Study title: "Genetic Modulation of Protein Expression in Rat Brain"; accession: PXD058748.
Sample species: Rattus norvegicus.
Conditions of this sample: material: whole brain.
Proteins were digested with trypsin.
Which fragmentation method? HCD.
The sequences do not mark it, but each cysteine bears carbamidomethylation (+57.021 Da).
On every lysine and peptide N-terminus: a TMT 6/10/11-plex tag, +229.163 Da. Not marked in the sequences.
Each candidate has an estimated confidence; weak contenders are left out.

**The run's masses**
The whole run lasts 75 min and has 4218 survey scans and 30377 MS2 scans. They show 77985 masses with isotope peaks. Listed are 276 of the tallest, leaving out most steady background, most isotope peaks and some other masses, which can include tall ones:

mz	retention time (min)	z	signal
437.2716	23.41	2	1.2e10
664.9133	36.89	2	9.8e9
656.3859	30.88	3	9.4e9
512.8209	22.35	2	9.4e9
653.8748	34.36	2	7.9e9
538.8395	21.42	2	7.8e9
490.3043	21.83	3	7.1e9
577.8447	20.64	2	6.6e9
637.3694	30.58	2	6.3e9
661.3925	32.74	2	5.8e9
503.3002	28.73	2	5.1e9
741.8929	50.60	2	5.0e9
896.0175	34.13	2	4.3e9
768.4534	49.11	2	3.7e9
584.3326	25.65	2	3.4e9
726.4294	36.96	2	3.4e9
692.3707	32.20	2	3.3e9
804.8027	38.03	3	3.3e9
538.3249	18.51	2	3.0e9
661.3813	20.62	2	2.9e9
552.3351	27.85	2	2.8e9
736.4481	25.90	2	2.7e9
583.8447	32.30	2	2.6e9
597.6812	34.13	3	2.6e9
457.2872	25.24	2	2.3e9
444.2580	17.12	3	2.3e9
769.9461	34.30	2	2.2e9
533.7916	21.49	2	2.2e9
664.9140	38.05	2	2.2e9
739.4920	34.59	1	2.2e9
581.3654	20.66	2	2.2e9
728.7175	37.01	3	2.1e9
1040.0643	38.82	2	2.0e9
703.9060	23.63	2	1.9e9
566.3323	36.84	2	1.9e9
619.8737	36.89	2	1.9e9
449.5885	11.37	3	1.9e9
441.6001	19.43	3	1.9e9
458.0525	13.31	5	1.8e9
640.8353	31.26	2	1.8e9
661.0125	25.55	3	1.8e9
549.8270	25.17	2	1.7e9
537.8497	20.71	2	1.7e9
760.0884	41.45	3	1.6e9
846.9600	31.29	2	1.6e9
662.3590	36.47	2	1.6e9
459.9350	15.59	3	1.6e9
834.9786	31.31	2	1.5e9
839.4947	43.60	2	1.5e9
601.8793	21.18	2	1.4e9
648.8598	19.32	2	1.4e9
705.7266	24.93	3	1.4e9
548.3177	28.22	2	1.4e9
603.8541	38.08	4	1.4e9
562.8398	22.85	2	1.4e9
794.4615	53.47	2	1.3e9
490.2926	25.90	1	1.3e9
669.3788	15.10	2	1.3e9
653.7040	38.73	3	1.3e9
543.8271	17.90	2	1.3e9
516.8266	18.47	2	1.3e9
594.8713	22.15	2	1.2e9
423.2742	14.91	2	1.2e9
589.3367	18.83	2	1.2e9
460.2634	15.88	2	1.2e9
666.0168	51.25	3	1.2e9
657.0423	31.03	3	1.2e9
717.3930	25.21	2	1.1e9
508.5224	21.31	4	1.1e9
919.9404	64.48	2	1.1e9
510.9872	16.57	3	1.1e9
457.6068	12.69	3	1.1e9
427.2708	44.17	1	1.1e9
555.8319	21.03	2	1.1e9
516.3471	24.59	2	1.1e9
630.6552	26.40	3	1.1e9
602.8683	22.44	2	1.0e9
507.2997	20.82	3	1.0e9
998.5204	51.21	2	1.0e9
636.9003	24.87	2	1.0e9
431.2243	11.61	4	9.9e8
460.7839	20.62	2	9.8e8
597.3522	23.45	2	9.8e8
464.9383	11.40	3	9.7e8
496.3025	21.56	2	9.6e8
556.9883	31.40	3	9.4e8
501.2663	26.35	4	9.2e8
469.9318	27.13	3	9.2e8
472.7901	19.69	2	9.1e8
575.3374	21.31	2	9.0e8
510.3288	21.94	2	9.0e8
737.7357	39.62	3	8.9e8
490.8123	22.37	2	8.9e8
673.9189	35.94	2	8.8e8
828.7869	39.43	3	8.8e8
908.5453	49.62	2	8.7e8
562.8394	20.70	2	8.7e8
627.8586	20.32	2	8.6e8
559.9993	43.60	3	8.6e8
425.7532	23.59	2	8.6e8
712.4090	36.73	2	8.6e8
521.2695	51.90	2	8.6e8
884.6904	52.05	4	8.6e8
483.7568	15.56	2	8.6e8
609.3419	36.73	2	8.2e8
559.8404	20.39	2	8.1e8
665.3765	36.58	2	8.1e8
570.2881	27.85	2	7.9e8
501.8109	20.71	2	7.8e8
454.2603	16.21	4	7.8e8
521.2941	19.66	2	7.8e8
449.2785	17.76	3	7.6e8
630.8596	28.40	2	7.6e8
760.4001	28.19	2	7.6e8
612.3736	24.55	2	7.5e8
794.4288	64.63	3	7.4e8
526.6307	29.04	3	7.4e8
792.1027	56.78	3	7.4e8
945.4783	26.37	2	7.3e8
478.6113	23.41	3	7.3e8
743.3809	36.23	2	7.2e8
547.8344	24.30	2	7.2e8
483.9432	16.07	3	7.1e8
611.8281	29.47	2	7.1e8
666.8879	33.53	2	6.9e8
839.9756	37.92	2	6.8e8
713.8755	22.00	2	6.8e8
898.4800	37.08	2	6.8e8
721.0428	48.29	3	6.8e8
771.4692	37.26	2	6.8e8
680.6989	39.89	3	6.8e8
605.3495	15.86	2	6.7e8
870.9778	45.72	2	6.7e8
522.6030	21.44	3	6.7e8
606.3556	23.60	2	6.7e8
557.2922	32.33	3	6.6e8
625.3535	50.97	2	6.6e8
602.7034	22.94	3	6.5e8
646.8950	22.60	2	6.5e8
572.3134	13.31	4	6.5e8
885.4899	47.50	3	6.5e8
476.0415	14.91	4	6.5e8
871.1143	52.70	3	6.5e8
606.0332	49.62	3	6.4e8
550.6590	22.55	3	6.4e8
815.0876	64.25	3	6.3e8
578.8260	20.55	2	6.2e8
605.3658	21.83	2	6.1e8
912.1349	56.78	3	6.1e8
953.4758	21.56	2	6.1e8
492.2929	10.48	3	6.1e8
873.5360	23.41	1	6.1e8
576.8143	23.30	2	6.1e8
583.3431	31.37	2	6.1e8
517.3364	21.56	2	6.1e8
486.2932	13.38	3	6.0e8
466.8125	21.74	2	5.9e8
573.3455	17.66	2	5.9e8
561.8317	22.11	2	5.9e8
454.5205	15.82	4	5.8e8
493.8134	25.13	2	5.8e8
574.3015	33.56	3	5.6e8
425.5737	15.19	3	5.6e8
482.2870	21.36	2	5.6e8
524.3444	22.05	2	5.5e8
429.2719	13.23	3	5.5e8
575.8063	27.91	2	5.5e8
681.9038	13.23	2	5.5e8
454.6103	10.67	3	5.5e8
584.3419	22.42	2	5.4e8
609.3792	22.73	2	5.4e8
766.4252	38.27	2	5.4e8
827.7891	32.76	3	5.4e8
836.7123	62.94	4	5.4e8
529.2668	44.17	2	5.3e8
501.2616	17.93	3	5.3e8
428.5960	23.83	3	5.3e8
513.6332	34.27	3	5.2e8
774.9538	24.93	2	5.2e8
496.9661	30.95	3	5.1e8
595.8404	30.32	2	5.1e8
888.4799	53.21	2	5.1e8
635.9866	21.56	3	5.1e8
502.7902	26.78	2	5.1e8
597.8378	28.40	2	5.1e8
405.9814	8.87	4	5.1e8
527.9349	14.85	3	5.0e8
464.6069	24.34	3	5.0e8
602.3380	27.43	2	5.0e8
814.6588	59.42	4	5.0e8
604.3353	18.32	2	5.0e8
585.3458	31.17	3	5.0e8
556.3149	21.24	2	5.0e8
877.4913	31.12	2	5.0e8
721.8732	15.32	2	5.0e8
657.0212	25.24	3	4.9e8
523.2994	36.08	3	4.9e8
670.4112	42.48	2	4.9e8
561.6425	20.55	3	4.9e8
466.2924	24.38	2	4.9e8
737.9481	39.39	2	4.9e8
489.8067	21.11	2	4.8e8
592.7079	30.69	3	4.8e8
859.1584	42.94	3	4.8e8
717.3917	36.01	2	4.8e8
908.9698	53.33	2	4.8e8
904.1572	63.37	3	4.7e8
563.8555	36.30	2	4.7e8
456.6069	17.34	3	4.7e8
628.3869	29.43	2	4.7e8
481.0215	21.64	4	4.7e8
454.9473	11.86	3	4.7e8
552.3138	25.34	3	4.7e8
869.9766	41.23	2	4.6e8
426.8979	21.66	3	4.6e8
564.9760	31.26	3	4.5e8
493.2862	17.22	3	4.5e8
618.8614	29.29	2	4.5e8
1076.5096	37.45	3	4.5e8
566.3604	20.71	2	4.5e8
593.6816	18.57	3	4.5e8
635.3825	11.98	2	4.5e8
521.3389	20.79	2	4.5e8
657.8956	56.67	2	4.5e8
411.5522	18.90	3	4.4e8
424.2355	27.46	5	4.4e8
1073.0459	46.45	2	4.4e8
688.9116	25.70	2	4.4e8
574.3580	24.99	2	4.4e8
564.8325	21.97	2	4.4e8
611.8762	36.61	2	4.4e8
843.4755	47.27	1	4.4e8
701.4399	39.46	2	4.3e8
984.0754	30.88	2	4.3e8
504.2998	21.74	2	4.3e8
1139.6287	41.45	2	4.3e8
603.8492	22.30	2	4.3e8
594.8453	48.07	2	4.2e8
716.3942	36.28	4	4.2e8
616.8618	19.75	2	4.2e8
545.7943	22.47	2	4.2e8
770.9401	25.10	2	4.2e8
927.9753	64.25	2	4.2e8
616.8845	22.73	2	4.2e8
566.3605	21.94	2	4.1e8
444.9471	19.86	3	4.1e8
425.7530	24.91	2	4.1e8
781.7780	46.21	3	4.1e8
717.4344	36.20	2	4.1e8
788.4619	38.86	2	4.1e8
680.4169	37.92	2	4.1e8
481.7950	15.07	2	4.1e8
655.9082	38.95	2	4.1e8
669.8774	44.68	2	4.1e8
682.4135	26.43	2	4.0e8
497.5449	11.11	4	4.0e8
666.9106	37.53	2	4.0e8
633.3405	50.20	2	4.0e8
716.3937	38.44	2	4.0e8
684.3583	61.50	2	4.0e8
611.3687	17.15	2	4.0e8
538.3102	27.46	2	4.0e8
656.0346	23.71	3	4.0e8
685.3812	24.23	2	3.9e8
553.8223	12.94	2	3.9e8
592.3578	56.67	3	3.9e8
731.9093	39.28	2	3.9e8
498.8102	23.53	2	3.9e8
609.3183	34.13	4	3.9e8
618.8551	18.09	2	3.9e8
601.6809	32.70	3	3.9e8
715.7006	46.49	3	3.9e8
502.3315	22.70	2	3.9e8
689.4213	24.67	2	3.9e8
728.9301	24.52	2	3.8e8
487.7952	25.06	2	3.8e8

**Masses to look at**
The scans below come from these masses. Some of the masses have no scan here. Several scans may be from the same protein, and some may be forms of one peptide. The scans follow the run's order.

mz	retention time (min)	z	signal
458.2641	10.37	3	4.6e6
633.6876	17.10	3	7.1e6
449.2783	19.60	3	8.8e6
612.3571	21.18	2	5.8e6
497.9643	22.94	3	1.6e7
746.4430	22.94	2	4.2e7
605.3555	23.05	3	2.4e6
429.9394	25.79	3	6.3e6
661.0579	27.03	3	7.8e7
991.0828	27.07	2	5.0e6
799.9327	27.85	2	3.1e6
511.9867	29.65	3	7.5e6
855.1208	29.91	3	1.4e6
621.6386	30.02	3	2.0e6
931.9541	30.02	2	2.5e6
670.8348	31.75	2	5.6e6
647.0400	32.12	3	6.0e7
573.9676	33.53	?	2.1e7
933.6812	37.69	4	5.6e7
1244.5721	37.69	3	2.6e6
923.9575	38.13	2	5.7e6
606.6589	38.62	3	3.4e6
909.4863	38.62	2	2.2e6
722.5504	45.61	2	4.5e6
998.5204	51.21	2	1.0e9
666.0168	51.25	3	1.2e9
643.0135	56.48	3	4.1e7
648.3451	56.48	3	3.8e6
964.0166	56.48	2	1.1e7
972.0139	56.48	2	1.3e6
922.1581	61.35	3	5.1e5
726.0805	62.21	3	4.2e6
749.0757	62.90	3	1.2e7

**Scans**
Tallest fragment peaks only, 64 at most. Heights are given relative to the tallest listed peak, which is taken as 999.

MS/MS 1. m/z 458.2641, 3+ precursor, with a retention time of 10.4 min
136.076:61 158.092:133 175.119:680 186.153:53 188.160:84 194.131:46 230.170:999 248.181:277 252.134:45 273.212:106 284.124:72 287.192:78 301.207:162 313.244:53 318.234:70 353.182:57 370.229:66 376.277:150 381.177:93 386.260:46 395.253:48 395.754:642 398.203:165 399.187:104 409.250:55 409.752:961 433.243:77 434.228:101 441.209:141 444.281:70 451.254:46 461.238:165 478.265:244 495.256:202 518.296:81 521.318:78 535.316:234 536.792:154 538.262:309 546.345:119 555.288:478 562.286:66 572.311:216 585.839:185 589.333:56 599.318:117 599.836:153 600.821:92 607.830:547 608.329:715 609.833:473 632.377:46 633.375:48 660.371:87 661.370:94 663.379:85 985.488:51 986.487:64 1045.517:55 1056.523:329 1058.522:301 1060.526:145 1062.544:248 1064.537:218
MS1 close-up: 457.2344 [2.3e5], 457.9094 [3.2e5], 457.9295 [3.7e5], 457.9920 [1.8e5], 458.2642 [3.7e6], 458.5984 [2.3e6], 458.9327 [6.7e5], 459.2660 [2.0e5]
Interpreted peaks: {"175.119": "y1 +R", "555.288": "y5", "536.792": "y7++ +CK", "301.207": "b1 +A", "461.238": "b2 +C", "409.752": "b3++ +K", "535.316": "b6++ +PPG", "599.836": "b7++ +E", "158.092": "y1-NH3", "441.209": "y4-NH3", "538.262": "y5-NH3", "273.212": "a1", "433.243": "a2", "252.134": "int(PPG)", "284.124": "int(PGE)", "381.177": "int(PPGE)", "230.170": "intact tag"}
Possible sequences:
1. ACKPPGER, 95%
From: Dual specificity mitogen-activated protein kinase kinase 5 (Map2k5, Q62862)

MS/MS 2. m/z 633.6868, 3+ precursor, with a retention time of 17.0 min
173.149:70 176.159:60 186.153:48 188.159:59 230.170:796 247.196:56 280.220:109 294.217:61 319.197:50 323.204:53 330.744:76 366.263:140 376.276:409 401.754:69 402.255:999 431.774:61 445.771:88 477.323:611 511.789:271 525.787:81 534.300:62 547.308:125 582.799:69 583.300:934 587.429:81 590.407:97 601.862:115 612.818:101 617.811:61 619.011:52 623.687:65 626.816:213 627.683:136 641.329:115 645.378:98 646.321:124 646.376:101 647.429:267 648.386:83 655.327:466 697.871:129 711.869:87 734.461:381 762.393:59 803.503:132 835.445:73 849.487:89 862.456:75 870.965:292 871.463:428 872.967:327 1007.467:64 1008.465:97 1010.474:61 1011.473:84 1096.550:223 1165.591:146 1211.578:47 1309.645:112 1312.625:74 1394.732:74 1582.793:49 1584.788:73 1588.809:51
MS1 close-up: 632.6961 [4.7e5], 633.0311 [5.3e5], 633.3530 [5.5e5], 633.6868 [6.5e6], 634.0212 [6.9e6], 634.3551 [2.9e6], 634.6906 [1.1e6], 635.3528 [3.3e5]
Interpreted peaks: {"376.276": "y1 +K", "477.323": "y2 +T", "590.407": "y3 +I", "647.429": "y4 +G", "734.461": "y5 +S", "849.487": "y6 +D", "1096.550": "y8 +SC", "1211.578": "y9 +D", "1312.625": "y10 +T", "587.429": "b1 +K", "294.217": "b1++", "803.503": "b3 +TD", "402.255": "b3++", "445.771": "b4++ +S", "525.787": "b5++ +C", "1165.591": "b6 +D", "583.300": "b6++", "626.816": "b7++ +S", "1309.645": "b8 +G", "655.327": "b8++", "711.869": "b9++ +I", "762.393": "b10++ +T", "617.811": "b7-H2O++", "646.321": "b8-H2O++", "627.683": "precursor-H2O+++", "230.170": "intact tag"}
Possible sequences:
1. KTDSCDSGITK, 99%
From: Voltage-gated delayed rectifier potassium channel KCNH1 (Kcnh1, Q63472) (or a close relative)

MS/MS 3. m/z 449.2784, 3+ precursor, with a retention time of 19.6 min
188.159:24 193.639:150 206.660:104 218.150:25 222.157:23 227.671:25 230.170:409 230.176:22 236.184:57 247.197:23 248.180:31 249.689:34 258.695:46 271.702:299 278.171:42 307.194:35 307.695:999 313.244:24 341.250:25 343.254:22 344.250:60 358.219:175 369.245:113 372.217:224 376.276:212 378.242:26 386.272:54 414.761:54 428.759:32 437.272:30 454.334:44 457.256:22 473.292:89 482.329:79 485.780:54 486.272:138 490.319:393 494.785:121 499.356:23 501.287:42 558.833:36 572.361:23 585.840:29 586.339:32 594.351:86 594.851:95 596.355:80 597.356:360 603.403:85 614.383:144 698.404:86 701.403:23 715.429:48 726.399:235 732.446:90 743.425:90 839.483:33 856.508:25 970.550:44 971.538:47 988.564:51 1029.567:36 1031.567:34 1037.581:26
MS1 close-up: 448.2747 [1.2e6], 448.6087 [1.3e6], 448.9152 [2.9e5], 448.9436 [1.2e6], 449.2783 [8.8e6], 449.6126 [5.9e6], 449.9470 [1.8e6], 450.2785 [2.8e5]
Interpreted peaks: {"376.276": "y1 +K", "490.319": "y2 +N", "603.403": "y3 +I", "732.446": "y4 +E", "386.272": "b1 +R", "193.639": "b1++", "499.356": "b2 +I", "614.383": "b3 +D", "307.695": "b3++", "743.425": "b4 +E", "372.217": "b4++", "856.508": "b5 +I", "428.759": "b5++", "970.550": "b6 +N", "485.780": "b6++", "473.292": "y2-NH3", "482.329": "b2-NH3", "597.356": "b3-NH3", "726.399": "b4-NH3", "839.483": "b5-NH3", "715.429": "a4", "230.170": "intact tag"}
Possible sequences:
1. RIDEINK, 99%
From: Structural maintenance of chromosomes protein 1A (Smc1a, Q9Z1M9)

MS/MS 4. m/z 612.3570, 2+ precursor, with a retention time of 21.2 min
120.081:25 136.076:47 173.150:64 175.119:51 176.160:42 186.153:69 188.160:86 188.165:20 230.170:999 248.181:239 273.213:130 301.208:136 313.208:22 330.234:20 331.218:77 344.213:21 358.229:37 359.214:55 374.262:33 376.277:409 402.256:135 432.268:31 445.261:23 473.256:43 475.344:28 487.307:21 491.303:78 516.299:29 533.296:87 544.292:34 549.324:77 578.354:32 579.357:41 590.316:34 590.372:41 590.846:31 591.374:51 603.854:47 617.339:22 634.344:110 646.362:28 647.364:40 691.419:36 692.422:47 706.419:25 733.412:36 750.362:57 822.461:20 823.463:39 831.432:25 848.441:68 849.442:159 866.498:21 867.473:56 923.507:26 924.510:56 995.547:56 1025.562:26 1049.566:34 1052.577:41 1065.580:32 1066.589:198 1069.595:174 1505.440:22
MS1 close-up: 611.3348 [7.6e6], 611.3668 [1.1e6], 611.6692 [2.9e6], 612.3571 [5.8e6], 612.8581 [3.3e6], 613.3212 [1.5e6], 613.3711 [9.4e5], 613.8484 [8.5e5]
Interpreted peaks: {"376.277": "y1 +K", "491.303": "y2 +D", "590.372": "y3 +V", "691.419": "y4 +T", "822.461": "y5 +M", "923.507": "y6 +T", "301.208": "b1 +A", "402.256": "b2 +T", "533.296": "b3 +M", "634.344": "b4 +T", "733.412": "b5 +V", "848.441": "b6 +D", "273.213": "a1", "374.262": "a2", "230.170": "intact tag"}
Possible sequences:
1. ATMTVDK, 99%

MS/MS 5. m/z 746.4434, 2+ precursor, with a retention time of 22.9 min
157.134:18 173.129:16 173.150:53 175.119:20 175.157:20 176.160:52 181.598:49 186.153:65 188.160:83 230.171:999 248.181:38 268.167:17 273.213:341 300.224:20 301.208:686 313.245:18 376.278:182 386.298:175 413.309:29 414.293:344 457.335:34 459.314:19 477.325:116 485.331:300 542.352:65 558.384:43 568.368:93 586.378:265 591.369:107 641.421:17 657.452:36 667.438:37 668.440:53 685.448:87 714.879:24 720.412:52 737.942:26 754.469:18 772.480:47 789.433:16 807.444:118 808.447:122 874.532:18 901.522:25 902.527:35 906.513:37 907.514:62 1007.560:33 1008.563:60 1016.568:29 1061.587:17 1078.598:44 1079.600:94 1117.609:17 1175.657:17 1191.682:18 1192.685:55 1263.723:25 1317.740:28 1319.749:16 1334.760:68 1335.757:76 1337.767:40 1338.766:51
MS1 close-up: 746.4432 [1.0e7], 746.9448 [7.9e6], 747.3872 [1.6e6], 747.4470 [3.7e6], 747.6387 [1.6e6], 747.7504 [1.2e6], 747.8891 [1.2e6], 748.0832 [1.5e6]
Interpreted peaks: {"376.278": "y1 +K", "477.325": "y2 +T", "591.369": "y3 +N", "720.412": "y4 +E", "807.444": "y5 +S", "906.513": "y6 +V", "1007.560": "y7 +T", "1078.598": "y8 +A", "1191.682": "y9 +I", "301.208": "b1 +A", "414.293": "b2 +I", "485.331": "b3 +A", "586.378": "b4 +T", "685.448": "b5 +V", "772.480": "b6 +S", "901.522": "b7 +E", "459.314": "y2-H2O", "789.433": "y5-H2O", "568.368": "b4-H2O", "667.438": "b5-H2O", "754.469": "b6-H2O", "273.213": "a1", "386.298": "a2", "457.335": "a3", "558.384": "a4", "657.452": "a5", "230.171": "intact tag", "808.447": "y5 13C"}
Possible sequences:
1. AIATVSENTK, 99%
From: Rab GTPase-binding effector protein 1 (Rabep1, O35550)

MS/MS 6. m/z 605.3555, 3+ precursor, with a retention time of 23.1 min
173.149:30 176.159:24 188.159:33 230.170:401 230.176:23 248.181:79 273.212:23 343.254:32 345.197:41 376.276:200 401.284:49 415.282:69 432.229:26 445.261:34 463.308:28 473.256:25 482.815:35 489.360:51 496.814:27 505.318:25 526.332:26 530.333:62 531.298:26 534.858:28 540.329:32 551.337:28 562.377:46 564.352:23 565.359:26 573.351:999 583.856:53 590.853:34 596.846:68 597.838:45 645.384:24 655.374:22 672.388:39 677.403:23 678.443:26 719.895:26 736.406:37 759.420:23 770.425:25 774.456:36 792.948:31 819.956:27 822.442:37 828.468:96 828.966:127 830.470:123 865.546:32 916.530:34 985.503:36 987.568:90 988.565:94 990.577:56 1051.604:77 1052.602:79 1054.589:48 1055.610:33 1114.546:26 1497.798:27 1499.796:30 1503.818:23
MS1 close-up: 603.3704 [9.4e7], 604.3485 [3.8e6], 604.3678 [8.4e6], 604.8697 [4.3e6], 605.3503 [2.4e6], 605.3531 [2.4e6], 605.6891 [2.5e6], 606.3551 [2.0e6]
Interpreted peaks: {"376.276": "y1 +K", "505.318": "y2 +E", "822.442": "y5 +SET", "985.503": "y6 +Y", "1114.546": "y7 +E", "736.406": "y8++ +K", "343.254": "b1 +L", "415.282": "b3++ +KE", "496.814": "b4++ +Y", "540.329": "b5++ +S", "655.374": "b7++ +ET", "719.895": "b8++ +E", "230.170": "intact tag"}
Possible sequences:
1. LKEYSETEK, 90%
From: Multidrug resistance-associated protein 1 (Abcc1, Q8CG09)

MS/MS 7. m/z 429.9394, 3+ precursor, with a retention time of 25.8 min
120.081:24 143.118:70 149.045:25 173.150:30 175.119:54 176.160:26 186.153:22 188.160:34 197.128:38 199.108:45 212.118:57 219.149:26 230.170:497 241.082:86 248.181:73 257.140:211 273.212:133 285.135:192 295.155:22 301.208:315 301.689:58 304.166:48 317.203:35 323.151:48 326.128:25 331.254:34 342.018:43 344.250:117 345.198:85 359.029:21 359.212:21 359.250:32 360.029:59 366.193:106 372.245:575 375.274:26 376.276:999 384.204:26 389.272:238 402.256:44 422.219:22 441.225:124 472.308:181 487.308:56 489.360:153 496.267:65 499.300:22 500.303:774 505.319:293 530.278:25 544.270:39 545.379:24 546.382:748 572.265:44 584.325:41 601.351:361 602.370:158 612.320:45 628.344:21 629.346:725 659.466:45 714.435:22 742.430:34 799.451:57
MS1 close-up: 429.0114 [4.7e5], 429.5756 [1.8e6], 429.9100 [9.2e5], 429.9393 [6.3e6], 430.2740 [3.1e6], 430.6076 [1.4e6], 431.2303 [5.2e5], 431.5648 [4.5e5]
Interpreted peaks: {"376.276": "y1 +K", "489.360": "y2 +I", "546.382": "y3 +G", "659.466": "y4 +I", "301.208": "b1 +A", "372.245": "b2 +A", "500.303": "b3 +Q", "629.346": "b4 +E", "742.430": "b5 +I", "799.451": "b6 +G", "359.250": "y1-NH3", "612.320": "b4-NH3", "273.212": "a1", "344.250": "a2", "472.308": "a3", "601.351": "a4", "714.435": "a5", "230.170": "intact tag"}
Possible sequences:
1. AAQEIGIK, 60%
2. AAQELGIK, 40%
I/L variants: identical fragment masses.
From: C-1-tetrahydrofolate synthase, cytoplasmic (Mthfd1, P27653) (or a close relative)

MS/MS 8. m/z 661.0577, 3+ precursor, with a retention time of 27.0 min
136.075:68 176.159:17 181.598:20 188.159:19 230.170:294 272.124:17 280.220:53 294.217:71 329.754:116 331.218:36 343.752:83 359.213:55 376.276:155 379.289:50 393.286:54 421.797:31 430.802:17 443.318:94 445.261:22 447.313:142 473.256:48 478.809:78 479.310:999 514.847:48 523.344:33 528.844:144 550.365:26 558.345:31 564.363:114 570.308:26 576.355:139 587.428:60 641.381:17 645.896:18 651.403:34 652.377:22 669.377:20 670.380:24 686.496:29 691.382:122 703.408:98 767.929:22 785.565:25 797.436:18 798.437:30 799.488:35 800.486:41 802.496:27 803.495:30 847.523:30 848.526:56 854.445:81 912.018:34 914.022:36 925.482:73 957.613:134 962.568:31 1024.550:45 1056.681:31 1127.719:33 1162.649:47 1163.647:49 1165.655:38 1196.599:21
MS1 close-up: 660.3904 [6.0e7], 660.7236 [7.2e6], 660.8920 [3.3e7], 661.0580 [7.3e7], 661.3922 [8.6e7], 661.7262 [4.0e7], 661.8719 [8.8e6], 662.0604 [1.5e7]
Interpreted peaks: {"376.276": "y1 +K", "447.313": "y2 +A", "576.355": "y3 +E", "691.382": "y4 +D", "854.445": "y5 +Y", "925.482": "y6 +A", "1024.550": "y7 +V", "1196.599": "y9 +GD", "587.428": "b1 +K", "294.217": "b1++", "686.496": "b2 +V", "343.752": "b2++", "785.565": "b3 +V", "393.286": "b3++", "421.797": "b4++ +G", "957.613": "b5 +D", "479.310": "b5++", "1056.681": "b6 +V", "528.844": "b6++", "1127.719": "b7 +A", "564.363": "b7++", "645.896": "b8++ +Y", "703.408": "b9++ +D", "767.929": "b10++ +E", "558.345": "y3-H2O", "272.124": "int(VGD)", "136.075": "immonium Y", "230.170": "intact tag"}
Possible sequences:
1. KVVGDVAYDEAK, 99%
From: C-1-tetrahydrofolate synthase, cytoplasmic (Mthfd1, P27653)
Likely also present: ENPVQFK, charge 2, m/z 660.39; its peaks: b2 473.256, y2 523.344, b3 570.308, y3 651.403, b4 669.377, b5 797.436, y5 847.523

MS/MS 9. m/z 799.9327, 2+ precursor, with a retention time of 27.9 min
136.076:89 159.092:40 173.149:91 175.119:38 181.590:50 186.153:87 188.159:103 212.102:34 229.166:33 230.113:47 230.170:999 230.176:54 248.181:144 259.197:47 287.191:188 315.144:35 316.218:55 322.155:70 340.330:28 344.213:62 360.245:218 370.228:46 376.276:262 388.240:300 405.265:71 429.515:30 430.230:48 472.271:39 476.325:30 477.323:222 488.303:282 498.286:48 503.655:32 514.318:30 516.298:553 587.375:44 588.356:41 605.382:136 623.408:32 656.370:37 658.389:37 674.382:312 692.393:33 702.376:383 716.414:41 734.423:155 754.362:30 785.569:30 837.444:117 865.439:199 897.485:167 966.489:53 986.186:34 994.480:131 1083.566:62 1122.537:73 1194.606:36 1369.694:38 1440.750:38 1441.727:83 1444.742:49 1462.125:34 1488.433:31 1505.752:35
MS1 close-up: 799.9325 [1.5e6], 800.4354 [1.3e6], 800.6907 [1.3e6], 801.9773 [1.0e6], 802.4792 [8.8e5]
Interpreted peaks: {"376.276": "y1 +K", "477.323": "y2 +T", "605.382": "y3 +Q", "734.423": "y4 +E", "897.485": "y5 +Y", "1083.566": "y6 +W", "287.191": "b1 +G", "388.240": "b2 +T", "516.298": "b3 +Q", "702.376": "b4 +W", "865.439": "b5 +Y", "994.480": "b6 +E", "1122.537": "b7 +Q", "587.375": "y3-H2O", "588.356": "y3-NH3", "716.414": "y4-H2O", "1194.606": "y7-NH3", "370.228": "b2-H2O", "498.286": "b3-H2O", "259.197": "a1", "360.245": "a2", "488.303": "a3", "674.382": "a4", "837.444": "a5", "966.489": "a6", "212.102": "int(TQ-H2O)", "230.113": "int(TQ)", "315.144": "int(QW)", "136.076": "immonium Y", "159.092": "immonium W", "230.170": "intact tag"}
Possible sequences:
1. GTQWYEQTK, 99%
From: Anaphase-promoting complex subunit 1 (Anapc1, A6HQ36)

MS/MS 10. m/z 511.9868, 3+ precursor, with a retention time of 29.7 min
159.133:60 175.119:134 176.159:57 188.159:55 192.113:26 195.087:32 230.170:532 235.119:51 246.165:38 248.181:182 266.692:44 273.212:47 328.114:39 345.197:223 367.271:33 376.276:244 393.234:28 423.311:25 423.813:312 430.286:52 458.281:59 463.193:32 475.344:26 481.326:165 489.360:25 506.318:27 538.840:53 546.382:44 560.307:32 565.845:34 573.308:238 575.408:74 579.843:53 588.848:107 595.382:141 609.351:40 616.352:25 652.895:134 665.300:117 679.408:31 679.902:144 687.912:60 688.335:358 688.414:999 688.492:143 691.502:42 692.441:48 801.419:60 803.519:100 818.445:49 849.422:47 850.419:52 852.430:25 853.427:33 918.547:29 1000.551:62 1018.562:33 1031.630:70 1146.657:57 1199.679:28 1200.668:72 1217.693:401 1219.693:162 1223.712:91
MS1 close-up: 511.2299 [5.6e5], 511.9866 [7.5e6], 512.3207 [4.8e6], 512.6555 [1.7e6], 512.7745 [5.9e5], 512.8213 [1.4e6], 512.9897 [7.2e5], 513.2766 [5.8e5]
Interpreted peaks: {"376.276": "y1 +K", "367.271": "y2++ +K", "423.813": "y3++ +L", "481.326": "y4++ +D", "538.840": "y5++ +D", "595.382": "y6++ +L", "345.197": "b1 +D", "458.281": "b2 +L", "573.308": "b3 +D", "688.335": "b4 +D", "801.419": "b5 +L", "579.843": "b6++ +K", "430.286": "a2", "230.170": "intact tag"}
Possible sequences:
1. DLDDLKK, 90%
2. DIDDLKK, 5%
I/L variants: identical fragment masses.
From: Sodium/potassium-transporting ATPase subunit alpha-3 (Atp1a3, P06687)

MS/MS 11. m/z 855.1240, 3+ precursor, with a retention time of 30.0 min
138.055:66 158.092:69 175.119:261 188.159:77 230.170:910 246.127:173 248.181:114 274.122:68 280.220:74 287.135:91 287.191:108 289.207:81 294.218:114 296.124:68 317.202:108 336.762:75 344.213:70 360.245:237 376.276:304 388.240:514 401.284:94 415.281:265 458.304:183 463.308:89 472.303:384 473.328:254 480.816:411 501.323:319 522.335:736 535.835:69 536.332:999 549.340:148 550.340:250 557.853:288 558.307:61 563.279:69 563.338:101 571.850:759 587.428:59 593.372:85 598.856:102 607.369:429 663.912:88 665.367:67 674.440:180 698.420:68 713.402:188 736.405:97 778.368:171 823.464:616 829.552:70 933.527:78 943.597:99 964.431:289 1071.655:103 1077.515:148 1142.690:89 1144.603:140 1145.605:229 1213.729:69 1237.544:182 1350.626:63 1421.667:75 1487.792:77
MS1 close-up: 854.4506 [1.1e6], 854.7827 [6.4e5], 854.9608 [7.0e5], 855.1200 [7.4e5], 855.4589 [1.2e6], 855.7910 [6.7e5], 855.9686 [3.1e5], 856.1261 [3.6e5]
Interpreted peaks: {"175.119": "y1 +R", "563.279": "y5", "778.368": "y7 +SQ", "964.431": "y9 +GE", "1077.515": "y10 +L", "1237.544": "y11 +C", "1350.626": "y12 +I", "1421.667": "y13 +A", "587.428": "b1 +K", "294.218": "b1++", "829.552": "b3 +LE", "415.281": "b3++", "943.597": "b4 +N", "472.303": "b4++", "1071.655": "b5 +Q", "536.332": "b5++", "1142.690": "b6 +A", "571.850": "b6++", "1213.729": "b7 +A", "607.369": "b7++", "663.912": "b8++ +I", "158.092": "y1-NH3", "287.135": "y2-NH3", "563.338": "b6-NH3++", "598.856": "b7-NH3++", "230.170": "intact tag"}
Possible sequences:
1. KLENQAAICLGESQATSER, 99%
From: Ubiquitin carboxyl-terminal hydrolase 34 (Usp34, A0A8I5ZVK3)
Likely also present: GTIPDM[Oxidation]IADSSK, charge 2, m/z 854.96; its peaks: y1 376.276, b2 388.240, y2 463.308, b3 501.323, y3 550.340, y4 665.367, b5 713.402, y5 736.405

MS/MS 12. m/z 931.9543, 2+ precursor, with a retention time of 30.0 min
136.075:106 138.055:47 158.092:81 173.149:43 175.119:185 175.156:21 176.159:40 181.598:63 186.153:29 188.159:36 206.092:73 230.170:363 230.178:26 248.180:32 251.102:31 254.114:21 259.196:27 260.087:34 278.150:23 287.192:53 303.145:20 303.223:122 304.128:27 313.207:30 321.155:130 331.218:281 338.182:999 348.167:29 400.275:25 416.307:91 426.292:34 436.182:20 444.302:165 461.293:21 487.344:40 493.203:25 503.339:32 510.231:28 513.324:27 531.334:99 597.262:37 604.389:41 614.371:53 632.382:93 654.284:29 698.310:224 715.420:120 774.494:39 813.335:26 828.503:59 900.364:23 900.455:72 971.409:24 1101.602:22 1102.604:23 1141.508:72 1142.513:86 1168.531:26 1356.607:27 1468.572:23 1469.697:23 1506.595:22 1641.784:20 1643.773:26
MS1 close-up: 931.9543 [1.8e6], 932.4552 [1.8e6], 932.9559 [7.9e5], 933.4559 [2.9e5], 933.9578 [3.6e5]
Interpreted peaks: {"175.119": "y1 +R", "338.182": "y2 +Y", "510.231": "y4 +GD", "597.262": "y5 +S", "698.310": "y6 +T", "813.335": "y7 +D", "900.364": "y8 +S", "971.409": "y9 +A", "331.218": "b1 +T", "444.302": "b2 +L", "531.334": "b3 +S", "632.382": "b4 +T", "158.092": "y1-NH3", "321.155": "y2-NH3", "436.182": "y3-NH3", "493.203": "y4-NH3", "426.292": "b2-H2O", "513.324": "b3-H2O", "614.371": "b4-H2O", "715.420": "b5-CH4SO", "828.503": "b6-CH4SO", "1101.602": "b9-CH4SO", "303.223": "a1", "416.307": "a2", "503.339": "a3", "604.389": "a4", "260.087": "int(SGD)", "136.075": "immonium Y", "230.170": "intact tag", "1102.604": "b9-CH4SO 13C"}
Possible sequences:
1. TLSTM[Oxidation]IASDTSGDYR, 99%
From: Annexin (Anxa7, F7F6D1)

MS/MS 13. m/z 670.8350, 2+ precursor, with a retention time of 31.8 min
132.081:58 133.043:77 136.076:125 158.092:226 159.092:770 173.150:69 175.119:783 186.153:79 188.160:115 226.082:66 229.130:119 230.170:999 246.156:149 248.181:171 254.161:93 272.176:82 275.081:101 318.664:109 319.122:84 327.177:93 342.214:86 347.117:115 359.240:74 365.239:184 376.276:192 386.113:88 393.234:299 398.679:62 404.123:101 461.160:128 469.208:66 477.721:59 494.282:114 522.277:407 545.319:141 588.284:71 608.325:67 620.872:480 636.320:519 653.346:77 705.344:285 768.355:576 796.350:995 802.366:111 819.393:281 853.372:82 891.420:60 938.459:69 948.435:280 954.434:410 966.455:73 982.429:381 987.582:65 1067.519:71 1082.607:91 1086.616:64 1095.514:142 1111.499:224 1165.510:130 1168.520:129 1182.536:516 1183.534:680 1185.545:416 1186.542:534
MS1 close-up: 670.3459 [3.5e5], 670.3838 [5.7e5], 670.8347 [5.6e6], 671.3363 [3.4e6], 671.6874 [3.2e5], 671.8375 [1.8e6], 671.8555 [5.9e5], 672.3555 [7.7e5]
Interpreted peaks: {"175.119": "y1 +R", "246.156": "y2 +A", "359.240": "y3 +L", "545.319": "y4 +W", "705.344": "y5 +C", "819.393": "y6 +N", "948.435": "y7 +E", "393.234": "b1 +Y", "522.277": "b2 +E", "636.320": "b3 +N", "796.350": "b4 +C", "982.429": "b5 +W", "1095.514": "b6 +L", "158.092": "y1-NH3", "229.130": "y2-NH3", "342.214": "y3-NH3", "802.366": "y6-NH3", "365.239": "a1", "494.282": "a2", "608.325": "a3", "768.355": "a4", "954.434": "a5", "1067.519": "a6", "275.081": "int(NC)", "319.122": "int(CW-CO)", "347.117": "int(CW)", "386.113": "int(ENC-H2O)", "404.123": "int(ENC)", "461.160": "int(NCW)", "133.043": "immonium C(cam)", "136.076": "immonium Y", "159.092": "immonium W", "230.170": "intact tag"}
Possible sequences:
1. YENCWLAR, 99%
From: Phosphoenolpyruvate carboxykinase [GTP], mitochondrial (Pck2, F1LQJ7)

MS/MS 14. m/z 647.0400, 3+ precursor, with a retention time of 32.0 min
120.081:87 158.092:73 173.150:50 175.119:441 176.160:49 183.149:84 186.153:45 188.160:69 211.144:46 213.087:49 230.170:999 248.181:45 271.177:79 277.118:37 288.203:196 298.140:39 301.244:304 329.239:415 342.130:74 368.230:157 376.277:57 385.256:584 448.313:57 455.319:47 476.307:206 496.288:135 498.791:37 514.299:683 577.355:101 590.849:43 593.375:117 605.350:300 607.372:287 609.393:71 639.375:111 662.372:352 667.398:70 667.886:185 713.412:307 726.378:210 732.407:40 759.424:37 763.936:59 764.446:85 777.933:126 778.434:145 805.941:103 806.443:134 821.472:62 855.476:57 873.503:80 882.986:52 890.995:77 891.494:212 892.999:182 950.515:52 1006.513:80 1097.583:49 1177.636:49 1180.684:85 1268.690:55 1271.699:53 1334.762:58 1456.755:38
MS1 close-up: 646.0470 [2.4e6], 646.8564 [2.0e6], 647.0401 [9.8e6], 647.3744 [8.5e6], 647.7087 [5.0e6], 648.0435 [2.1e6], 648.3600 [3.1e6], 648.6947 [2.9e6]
Interpreted peaks: {"175.119": "y1 +R", "288.203": "y2 +L", "385.256": "y3 +P", "514.299": "y4 +E", "726.378": "y6 +PD", "1180.684": "y8 +PK", "590.849": "y8++", "639.375": "y9++ +P", "1334.762": "y10 +G", "667.886": "y10++", "732.407": "y11++ +E", "805.941": "y12++ +F", "329.239": "b1 +V", "476.307": "b2 +F", "605.350": "b3 +E", "662.372": "b4 +G", "759.424": "b5 +P", "607.372": "b7++ +PK", "713.412": "b9++ +PD", "777.933": "b10++ +E", "158.092": "y1-NH3", "271.177": "y2-NH3", "368.230": "y3-NH3", "496.288": "y4-H2O", "301.244": "a1", "448.313": "a2", "577.355": "a3", "183.149": "int(PL-CO)", "211.144": "int(PL)", "213.087": "int(PD)", "277.118": "int(FE)", "342.130": "int(PDE)", "455.319": "int(PK)", "609.393": "int(GPPK)", "667.398": "int(PKPD)", "764.446": "int(PPKPD)", "120.081": "immonium F", "230.170": "intact tag", "778.434": "b10++ 13C", "806.443": "y12++ 13C"}
Possible sequences:
1. VFEGPPKPDEPLR, 99%
From: Neutral cholesterol ester hydrolase 1 (Nceh1, B2GV54)

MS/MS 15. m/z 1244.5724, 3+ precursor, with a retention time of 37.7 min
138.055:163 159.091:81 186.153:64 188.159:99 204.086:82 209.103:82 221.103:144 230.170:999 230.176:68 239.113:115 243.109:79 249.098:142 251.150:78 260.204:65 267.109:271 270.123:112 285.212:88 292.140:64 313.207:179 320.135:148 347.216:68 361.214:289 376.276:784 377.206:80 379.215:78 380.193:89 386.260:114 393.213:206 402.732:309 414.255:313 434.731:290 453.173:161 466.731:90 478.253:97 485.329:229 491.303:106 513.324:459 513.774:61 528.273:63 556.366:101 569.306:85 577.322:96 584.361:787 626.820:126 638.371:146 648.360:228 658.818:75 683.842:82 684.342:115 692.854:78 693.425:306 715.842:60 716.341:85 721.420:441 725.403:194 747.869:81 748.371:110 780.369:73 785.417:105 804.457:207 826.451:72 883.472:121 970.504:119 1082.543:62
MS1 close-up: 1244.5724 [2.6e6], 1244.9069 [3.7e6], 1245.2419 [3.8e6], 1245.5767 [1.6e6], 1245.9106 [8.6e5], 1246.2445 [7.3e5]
Interpreted peaks: {"376.276": "y1 +K", "491.303": "y2 +D", "638.371": "y3 +F", "725.403": "y4 +S", "826.451": "y5 +T", "883.472": "y6 +G", "970.504": "y7 +S", "377.206": "b1 +M[Oxidation]", "478.253": "b2 +T", "577.322": "b3 +V", "648.360": "b4 +A", "785.417": "b5 +H", "393.213": "b5++", "466.731": "b6++ +M[Oxidation]", "414.255": "b2-CH4SO", "513.324": "b3-CH4SO", "584.361": "b4-CH4SO", "721.420": "b5-CH4SO", "380.193": "int(IHE)", "453.173": "int(HEAD)", "159.091": "immonium W", "230.170": "intact tag"}
Possible sequences:
1. M[Oxidation]TVAHM[Oxidation]WFDNQIHEADTTEDQSGTSFDK, 90%
From: Sodium/potassium-transporting ATPase subunit alpha-3 (Atp1a3, P06687)

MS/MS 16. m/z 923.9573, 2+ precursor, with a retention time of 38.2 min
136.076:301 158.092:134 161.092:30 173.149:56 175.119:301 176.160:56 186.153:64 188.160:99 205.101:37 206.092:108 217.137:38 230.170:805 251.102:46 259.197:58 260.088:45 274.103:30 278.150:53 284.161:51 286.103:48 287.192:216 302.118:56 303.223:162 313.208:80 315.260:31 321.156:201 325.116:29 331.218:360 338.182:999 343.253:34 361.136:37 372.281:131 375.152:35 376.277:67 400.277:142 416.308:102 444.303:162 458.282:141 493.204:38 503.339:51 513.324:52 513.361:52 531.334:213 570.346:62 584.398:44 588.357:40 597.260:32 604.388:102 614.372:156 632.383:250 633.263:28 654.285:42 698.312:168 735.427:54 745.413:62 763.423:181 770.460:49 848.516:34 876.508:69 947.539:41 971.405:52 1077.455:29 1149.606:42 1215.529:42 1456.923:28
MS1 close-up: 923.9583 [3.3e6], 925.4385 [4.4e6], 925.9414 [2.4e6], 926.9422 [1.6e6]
Relative to scan 12, this peptide measures about 15.99 Da lighter. Shared peaks include scan 12's b2, b3, b4, y1, y2, y5, y6 and y9.
Interpreted peaks: {"175.119": "y1 +R", "338.182": "y2 +Y", "597.260": "y5 +SGD", "698.312": "y6 +T", "971.405": "y9 +ASD", "1215.529": "y11 +MI", "331.218": "b1 +T", "444.303": "b2 +L", "531.334": "b3 +S", "632.383": "b4 +T", "763.423": "b5 +M", "876.508": "b6 +I", "947.539": "b7 +A", "1149.606": "b9 +SD", "158.092": "y1-NH3", "321.156": "y2-NH3", "493.204": "y4-NH3", "513.324": "b3-H2O", "614.372": "b4-H2O", "745.413": "b5-H2O", "303.223": "a1", "416.308": "a2", "503.339": "a3", "604.388": "a4", "735.427": "a5", "848.516": "a6", "260.088": "int(SGD)", "274.103": "int(ASD)", "361.136": "int(DTSG)", "375.152": "int(ASDT)", "136.076": "immonium Y", "230.170": "intact tag"}
Possible sequences:
1. TLSTMIASDTSGDYR, 99%
From: Annexin (Anxa7, F7F6D1)

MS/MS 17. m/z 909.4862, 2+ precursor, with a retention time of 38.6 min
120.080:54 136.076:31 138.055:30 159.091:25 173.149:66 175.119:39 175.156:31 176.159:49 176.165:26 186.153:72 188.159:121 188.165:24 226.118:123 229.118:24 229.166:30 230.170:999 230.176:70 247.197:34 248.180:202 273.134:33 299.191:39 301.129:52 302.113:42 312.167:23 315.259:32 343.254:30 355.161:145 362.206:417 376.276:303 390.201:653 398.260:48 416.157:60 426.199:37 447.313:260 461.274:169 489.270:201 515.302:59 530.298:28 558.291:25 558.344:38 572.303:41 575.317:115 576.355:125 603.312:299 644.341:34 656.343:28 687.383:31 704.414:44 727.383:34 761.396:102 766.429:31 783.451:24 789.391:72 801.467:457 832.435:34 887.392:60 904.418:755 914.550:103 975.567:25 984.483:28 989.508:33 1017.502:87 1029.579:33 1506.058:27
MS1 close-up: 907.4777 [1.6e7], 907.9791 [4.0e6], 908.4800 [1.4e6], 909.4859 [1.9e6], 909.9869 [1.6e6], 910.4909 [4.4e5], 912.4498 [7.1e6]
Interpreted peaks: {"376.276": "y1 +K", "447.313": "y2 +A", "576.355": "y3 +E", "704.414": "y4 +Q", "801.467": "y5 +P", "914.550": "y6 +L", "1029.579": "y7 +D", "390.201": "b1 +C", "489.270": "b2 +V", "603.312": "b3 +N", "789.391": "b4 +W", "904.418": "b5 +D", "1017.502": "b6 +L", "558.344": "y3-H2O", "687.383": "y4-NH3", "783.451": "y5-H2O", "656.343": "y9-H2O++", "887.392": "b5-NH3", "362.206": "a1", "461.274": "a2", "575.317": "a3", "761.396": "a4", "989.508": "a6", "226.118": "int(PQ)", "229.118": "int(DL)", "273.134": "int(NW-CO)", "301.129": "int(NW)", "302.113": "int(WD)", "355.161": "int(PQE)", "416.157": "int(NWD)", "426.199": "int(PQEA)", "159.091": "immonium W", "230.170": "intact tag"}
Possible sequences:
1. CVNWDLPQEAK, 99%
From: Phosphatidylinositol 3-kinase catalytic subunit type 3 (Pik3c3, O88763)

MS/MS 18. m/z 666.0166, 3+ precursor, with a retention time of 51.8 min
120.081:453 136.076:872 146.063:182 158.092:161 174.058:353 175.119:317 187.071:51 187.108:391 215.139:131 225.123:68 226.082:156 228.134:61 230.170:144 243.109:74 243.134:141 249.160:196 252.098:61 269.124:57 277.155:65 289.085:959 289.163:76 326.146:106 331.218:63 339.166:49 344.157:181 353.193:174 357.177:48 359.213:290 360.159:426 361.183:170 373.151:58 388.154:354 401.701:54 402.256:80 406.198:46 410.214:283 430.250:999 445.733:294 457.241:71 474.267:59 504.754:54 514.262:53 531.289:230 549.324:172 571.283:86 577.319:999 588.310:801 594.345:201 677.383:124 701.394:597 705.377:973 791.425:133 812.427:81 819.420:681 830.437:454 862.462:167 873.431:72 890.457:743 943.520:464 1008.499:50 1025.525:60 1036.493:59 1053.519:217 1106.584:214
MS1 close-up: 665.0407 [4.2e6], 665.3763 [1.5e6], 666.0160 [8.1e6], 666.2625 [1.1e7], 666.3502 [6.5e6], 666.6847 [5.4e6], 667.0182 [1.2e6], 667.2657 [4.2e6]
Interpreted peaks: {"175.119": "y1 +R", "361.183": "y3 +GE", "474.267": "y4 +L", "531.289": "y5 +G", "588.310": "y6 +G", "701.394": "y7 +L", "830.437": "y8 +E", "943.520": "y9 +L", "1106.584": "y10 +Y", "359.213": "b1 +E", "430.250": "b2 +A", "577.319": "b3 +F", "705.377": "b4 +Q", "819.420": "b5 +N", "890.457": "b6 +A", "1053.519": "b7 +Y", "158.092": "y1-NH3", "344.157": "y3-NH3", "457.241": "y4-NH3", "514.262": "y5-NH3", "571.283": "y6-NH3", "812.427": "y8-H2O", "873.431": "b6-NH3", "1036.493": "b7-NH3", "331.218": "a1", "402.256": "a2", "549.324": "a3", "677.383": "a4", "791.425": "a5", "862.462": "a6", "1025.525": "a7", "187.071": "int(GE)", "215.139": "int(LE-CO)", "225.123": "int(LE-H2O)", "228.134": "int(LGG)", "243.109": "int(QN)", "243.134": "int(LE)", "249.160": "int(YL-CO)", "277.155": "int(YL)", "357.177": "int(ELGG)", "406.198": "int(YLE)", "120.081": "immonium F", "136.076": "immonium Y", "230.170": "intact tag"}
Possible sequences:
1. EAFQNAYLELGGLGER, 99%
From: Sodium/potassium-transporting ATPase subunit alpha-3 (Atp1a3, P06687)

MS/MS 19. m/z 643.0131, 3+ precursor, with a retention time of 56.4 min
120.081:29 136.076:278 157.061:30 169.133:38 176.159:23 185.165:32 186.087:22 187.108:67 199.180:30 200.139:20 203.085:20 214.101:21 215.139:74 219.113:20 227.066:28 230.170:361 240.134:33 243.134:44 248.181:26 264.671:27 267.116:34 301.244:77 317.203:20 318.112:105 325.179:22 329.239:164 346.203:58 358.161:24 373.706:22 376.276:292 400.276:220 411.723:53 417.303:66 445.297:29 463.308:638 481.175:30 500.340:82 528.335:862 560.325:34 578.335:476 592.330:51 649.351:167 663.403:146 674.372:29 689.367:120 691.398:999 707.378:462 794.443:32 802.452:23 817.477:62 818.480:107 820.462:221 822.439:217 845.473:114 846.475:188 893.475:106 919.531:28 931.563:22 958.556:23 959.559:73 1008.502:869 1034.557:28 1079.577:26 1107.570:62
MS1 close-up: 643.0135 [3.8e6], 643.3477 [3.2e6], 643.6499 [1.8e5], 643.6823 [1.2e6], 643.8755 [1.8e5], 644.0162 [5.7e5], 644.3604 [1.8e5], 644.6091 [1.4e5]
Interpreted peaks: {"376.276": "y1 +K", "463.308": "y2 +S", "578.335": "y3 +D", "707.378": "y4 +E", "820.462": "y5 +L", "919.531": "y6 +V", "1034.557": "y7 +D", "329.239": "b1 +V", "400.276": "b2 +A", "528.335": "b3 +Q", "691.398": "b4 +Y", "822.439": "b5 +M", "893.475": "b6 +A", "1008.502": "b7 +D", "1107.570": "b8 +V", "445.297": "y2-H2O", "560.325": "y3-H2O", "689.367": "y4-H2O", "802.452": "y5-H2O", "674.372": "b4-NH3", "301.244": "a1", "500.340": "a3", "663.403": "a4", "794.443": "a5", "1079.577": "a8", "203.085": "int(MA)", "215.139": "int(LE-CO)", "243.134": "int(LE)", "318.112": "int(MAD)", "358.161": "int(LED)", "481.175": "int(YMAD)", "136.076": "immonium Y", "230.170": "intact tag"}
Possible sequences:
1. VAQYMADVLEDSK, 99%
From: V-type proton ATPase subunit C 1 (Atp6v1c1, Q5FVI6)

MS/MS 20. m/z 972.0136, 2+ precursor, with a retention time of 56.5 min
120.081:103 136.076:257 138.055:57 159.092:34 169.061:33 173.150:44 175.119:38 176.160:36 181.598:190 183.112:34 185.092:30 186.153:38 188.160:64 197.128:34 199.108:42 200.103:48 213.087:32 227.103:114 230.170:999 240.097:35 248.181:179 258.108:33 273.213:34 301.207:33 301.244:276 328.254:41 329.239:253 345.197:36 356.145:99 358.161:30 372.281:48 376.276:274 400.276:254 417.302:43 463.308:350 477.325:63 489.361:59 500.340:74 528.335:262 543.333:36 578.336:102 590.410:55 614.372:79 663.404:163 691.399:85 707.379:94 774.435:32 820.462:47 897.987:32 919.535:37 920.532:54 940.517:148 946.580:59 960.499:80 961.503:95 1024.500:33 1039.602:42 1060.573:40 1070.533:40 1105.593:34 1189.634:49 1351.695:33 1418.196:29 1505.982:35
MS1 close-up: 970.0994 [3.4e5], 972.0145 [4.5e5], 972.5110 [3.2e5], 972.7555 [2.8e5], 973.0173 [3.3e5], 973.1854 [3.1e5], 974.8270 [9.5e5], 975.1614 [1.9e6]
Against scan 19, this peptide measures about 16.00 Da heavier. Shared peaks include that scan's b3, b4, y1, y2, y3, y4, y5 and y6. Moved by the same mass: scan 19's b7 to 1024.500.
Interpreted peaks: {"376.276": "y1 +K", "463.308": "y2 +S", "578.336": "y3 +D", "707.379": "y4 +E", "820.462": "y5 +L", "919.535": "y6 +V", "1105.593": "y8 +AD", "329.239": "b1 +V", "400.276": "b2 +A", "528.335": "b3 +Q", "691.399": "b4 +Y", "1024.500": "b7 +M[Oxidation]AD", "1351.695": "y10-CH4SO", "774.435": "b5-CH4SO", "960.499": "b7-CH4SO", "301.244": "a1", "372.281": "a2", "500.340": "a3", "663.404": "a4", "358.161": "int(LED)", "136.076": "immonium Y", "230.170": "intact tag", "961.503": "b7-CH4SO 13C"}
Possible sequences:
1. VAQYM[Oxidation]ADVLEDSK, 99%
From: V-type proton ATPase subunit C 1 (Atp6v1c1, Q5FVI6)

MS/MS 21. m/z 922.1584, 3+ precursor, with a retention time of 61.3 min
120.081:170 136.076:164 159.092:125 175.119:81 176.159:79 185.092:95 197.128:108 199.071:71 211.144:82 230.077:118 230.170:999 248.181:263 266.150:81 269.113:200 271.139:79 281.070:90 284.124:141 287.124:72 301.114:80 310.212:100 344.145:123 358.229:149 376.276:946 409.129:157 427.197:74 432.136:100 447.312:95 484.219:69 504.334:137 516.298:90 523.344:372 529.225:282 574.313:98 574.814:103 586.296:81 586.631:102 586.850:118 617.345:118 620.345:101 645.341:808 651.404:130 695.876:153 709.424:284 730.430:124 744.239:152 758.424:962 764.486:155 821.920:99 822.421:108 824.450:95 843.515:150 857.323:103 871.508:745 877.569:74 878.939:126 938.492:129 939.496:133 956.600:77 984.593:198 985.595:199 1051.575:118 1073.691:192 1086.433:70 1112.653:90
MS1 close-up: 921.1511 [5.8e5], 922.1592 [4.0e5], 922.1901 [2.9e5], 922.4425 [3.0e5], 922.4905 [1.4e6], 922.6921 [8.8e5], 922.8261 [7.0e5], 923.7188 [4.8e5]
Interpreted peaks: {"376.276": "y1 +K", "523.344": "y2 +F", "709.424": "y3 +W", "824.450": "y4 +D", "938.492": "y5 +N", "1051.575": "y6 +I", "358.229": "b1 +Q", "516.298": "b3 +GT", "645.341": "b4 +E", "758.424": "b5 +L", "871.508": "b6 +L", "984.593": "b7 +I", "1112.653": "b8 +Q", "617.345": "a4", "730.430": "a5", "843.515": "a6", "956.600": "a7", "230.077": "int(DN)", "301.114": "int(NDA)", "432.136": "int(SDND)", "120.081": "immonium F", "159.092": "immonium W", "230.170": "intact tag", "939.496": "y5 13C", "985.595": "b7 13C"}
Possible sequences:
1. QGTELLIQSDNDAVINDWFK, 99%
From: Rho GTPase-activating protein 12 (Arhgap12, A0A8I6AN18)

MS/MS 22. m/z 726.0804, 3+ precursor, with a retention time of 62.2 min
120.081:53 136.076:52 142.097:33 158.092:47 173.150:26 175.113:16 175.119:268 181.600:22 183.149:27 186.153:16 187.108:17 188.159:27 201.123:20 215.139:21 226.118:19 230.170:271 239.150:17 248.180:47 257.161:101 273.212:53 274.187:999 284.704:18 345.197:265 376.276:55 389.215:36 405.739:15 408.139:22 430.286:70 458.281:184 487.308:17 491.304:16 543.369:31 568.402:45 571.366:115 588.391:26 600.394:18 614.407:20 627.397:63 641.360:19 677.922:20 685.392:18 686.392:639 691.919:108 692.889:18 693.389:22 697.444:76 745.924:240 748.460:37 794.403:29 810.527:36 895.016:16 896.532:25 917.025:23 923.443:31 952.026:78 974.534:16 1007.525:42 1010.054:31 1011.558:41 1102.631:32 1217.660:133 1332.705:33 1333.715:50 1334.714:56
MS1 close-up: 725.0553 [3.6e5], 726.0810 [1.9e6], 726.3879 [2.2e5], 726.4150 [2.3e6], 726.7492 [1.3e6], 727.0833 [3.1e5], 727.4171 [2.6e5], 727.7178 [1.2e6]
Interpreted peaks: {"175.119": "y1 +R", "274.187": "y2 +V", "389.215": "y3 +D", "794.403": "y6 +LYE", "923.443": "y7 +E", "745.924": "y10++ +PIK", "345.197": "b1 +D", "458.281": "b2 +L", "571.366": "b3 +L", "686.392": "b4 +D", "896.532": "b6 +PI", "627.397": "b7++ +K", "691.919": "b8++ +E", "748.460": "b9++ +L", "952.026": "b12++ +YED", "158.092": "y1-NH3", "257.161": "y2-NH3", "430.286": "a2", "543.369": "a3", "408.139": "int(YED)", "487.308": "int(KE)", "568.402": "int(PIK)", "600.394": "int(IKE)", "697.444": "int(PIKE)", "810.527": "int(PIKEL)", "136.076": "immonium Y", "230.170": "intact tag"}
Possible sequences:
1. DLLDPIKELYEDVR, 99%
From: E3 ubiquitin-protein ligase MYCBP2 (Mycbp2, A0A8I6A4L1)

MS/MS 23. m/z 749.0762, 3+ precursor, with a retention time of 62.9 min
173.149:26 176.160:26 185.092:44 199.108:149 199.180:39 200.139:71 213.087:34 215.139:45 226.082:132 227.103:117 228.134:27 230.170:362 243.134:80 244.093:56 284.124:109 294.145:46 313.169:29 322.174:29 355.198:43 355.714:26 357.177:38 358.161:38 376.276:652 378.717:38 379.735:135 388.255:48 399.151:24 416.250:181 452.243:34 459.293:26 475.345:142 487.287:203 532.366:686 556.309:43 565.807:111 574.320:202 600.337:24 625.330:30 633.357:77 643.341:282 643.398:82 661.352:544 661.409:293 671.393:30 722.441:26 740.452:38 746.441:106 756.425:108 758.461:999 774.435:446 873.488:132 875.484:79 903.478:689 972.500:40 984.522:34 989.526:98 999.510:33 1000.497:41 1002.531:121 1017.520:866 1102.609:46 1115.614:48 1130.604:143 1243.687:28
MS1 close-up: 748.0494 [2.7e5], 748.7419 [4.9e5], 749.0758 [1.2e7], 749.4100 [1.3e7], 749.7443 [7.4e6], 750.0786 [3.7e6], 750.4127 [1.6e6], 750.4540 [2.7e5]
Interpreted peaks: {"376.276": "y1 +K", "475.345": "y2 +V", "532.366": "y3 +G", "661.409": "y4 +E", "758.461": "y5 +P", "379.735": "y5++", "873.488": "y6 +D", "1002.531": "y7 +E", "1115.614": "y8 +L", "416.250": "b1 +W", "487.287": "b2 +A", "574.320": "b3 +S", "661.352": "b4 +S", "774.435": "b5 +L", "903.478": "b6 +E", "1017.520": "b7 +N", "1130.604": "b8 +L", "1243.687": "b9 +L", "643.398": "y4-H2O", "740.452": "y5-H2O", "984.522": "y7-H2O", "556.309": "b3-H2O", "643.341": "b4-H2O", "756.425": "b5-H2O", "999.510": "b7-H2O", "1000.497": "b7-NH3", "388.255": "a1", "459.293": "a2", "633.357": "a4", "746.441": "a5", "875.484": "a6", "989.526": "a7", "1102.609": "a8", "185.092": "int(DP-CO)", "199.108": "int(PE-CO)", "200.139": "int(NL-CO)", "213.087": "int(DP)", "215.139": "int(LE-CO)", "226.082": "int(EN-H2O)", "227.103": "int(PE)", "228.134": "int(NL)", "243.134": "int(LE)", "244.093": "int(EN)", "284.124": "int(PEG)", "357.177": "int(LEN)", "358.161": "int(LED)", "399.151": "int(DPEG)", "230.170": "intact tag"}
Possible sequences:
1. WASSLENLLEDPEGVK, 99%
From: Regulator of G-protein signaling 10 (Rgs10, P49806)

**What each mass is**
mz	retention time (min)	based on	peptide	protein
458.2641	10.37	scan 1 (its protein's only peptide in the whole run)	ACKPPGER	Map2k5 (rests on one peptide)
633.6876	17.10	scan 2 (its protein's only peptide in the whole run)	KTDSCDSGITK	Kcnh1 (or a close relative) (rests on one peptide)
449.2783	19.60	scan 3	RIDEINK	Smc1a
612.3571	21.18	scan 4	ATMTVDK	-
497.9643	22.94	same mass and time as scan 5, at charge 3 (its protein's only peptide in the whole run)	AIATVSENTK	Rabep1 (rests on one peptide)
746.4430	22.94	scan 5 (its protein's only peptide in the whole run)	AIATVSENTK	Rabep1 (rests on one peptide)
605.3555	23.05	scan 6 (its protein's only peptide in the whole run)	LKEYSETEK	Abcc1 (rests on one peptide)
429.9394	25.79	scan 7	AAQEIGIK (I or L uncertain)	Mthfd1 (or a close relative)
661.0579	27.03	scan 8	KVVGDVAYDEAK	Mthfd1
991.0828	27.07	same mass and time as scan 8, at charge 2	KVVGDVAYDEAK	Mthfd1
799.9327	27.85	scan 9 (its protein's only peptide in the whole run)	GTQWYEQTK	Anapc1 (rests on one peptide)
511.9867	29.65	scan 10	DLDDLKK	Atp1a3
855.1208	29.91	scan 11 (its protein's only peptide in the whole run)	KLENQAAICLGESQATSER	Usp34 (rests on one peptide)
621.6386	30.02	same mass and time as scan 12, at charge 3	TLSTM[Oxidation]IASDTSGDYR	Anxa7
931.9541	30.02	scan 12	TLSTM[Oxidation]IASDTSGDYR	Anxa7
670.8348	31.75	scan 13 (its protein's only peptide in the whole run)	YENCWLAR	Pck2 (rests on one peptide)
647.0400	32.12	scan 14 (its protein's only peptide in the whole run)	VFEGPPKPDEPLR	Nceh1 (rests on one peptide)
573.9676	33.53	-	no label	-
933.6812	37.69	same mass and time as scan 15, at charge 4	M[Oxidation]TVAHM[Oxidation]WFDNQIHEADTTEDQSGTSFDK	Atp1a3
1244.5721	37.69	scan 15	M[Oxidation]TVAHM[Oxidation]WFDNQIHEADTTEDQSGTSFDK	Atp1a3
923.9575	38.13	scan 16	TLSTMIASDTSGDYR	Anxa7
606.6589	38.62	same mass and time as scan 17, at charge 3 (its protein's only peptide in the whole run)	CVNWDLPQEAK	Pik3c3 (rests on one peptide)
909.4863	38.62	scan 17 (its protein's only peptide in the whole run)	CVNWDLPQEAK	Pik3c3 (rests on one peptide)
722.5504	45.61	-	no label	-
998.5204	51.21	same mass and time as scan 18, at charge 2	EAFQNAYLELGGLGER	Atp1a3
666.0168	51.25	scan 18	EAFQNAYLELGGLGER	Atp1a3
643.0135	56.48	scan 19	VAQYMADVLEDSK	Atp6v1c1
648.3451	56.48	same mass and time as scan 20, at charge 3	VAQYM[Oxidation]ADVLEDSK	Atp6v1c1
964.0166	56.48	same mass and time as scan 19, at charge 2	VAQYMADVLEDSK	Atp6v1c1
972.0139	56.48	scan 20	VAQYM[Oxidation]ADVLEDSK	Atp6v1c1
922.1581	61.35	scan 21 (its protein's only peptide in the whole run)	QGTELLIQSDNDAVINDWFK	Arhgap12 (rests on one peptide)
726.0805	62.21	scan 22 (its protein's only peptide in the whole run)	DLLDPIKELYEDVR	Mycbp2 (rests on one peptide)
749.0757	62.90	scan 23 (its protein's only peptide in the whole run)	WASSLENLLEDPEGVK	Rgs10 (rests on one peptide)

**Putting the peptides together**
- Scans 7 and 8: 2 peptides of C-1-tetrahydrofolate synthase, cytoplasmic (Mthfd1, P27653). These scans cover residues 59-66 and 251-262 of its 935 residues. 1 of the peptides could also come from a close relative.
- Scans 10, 15 and 18: 3 peptides of Sodium/potassium-transporting ATPase subunit alpha-3 (Atp1a3, P06687). These scans cover residues 21-27, 376-403 and 526-541 of its 1013 residues.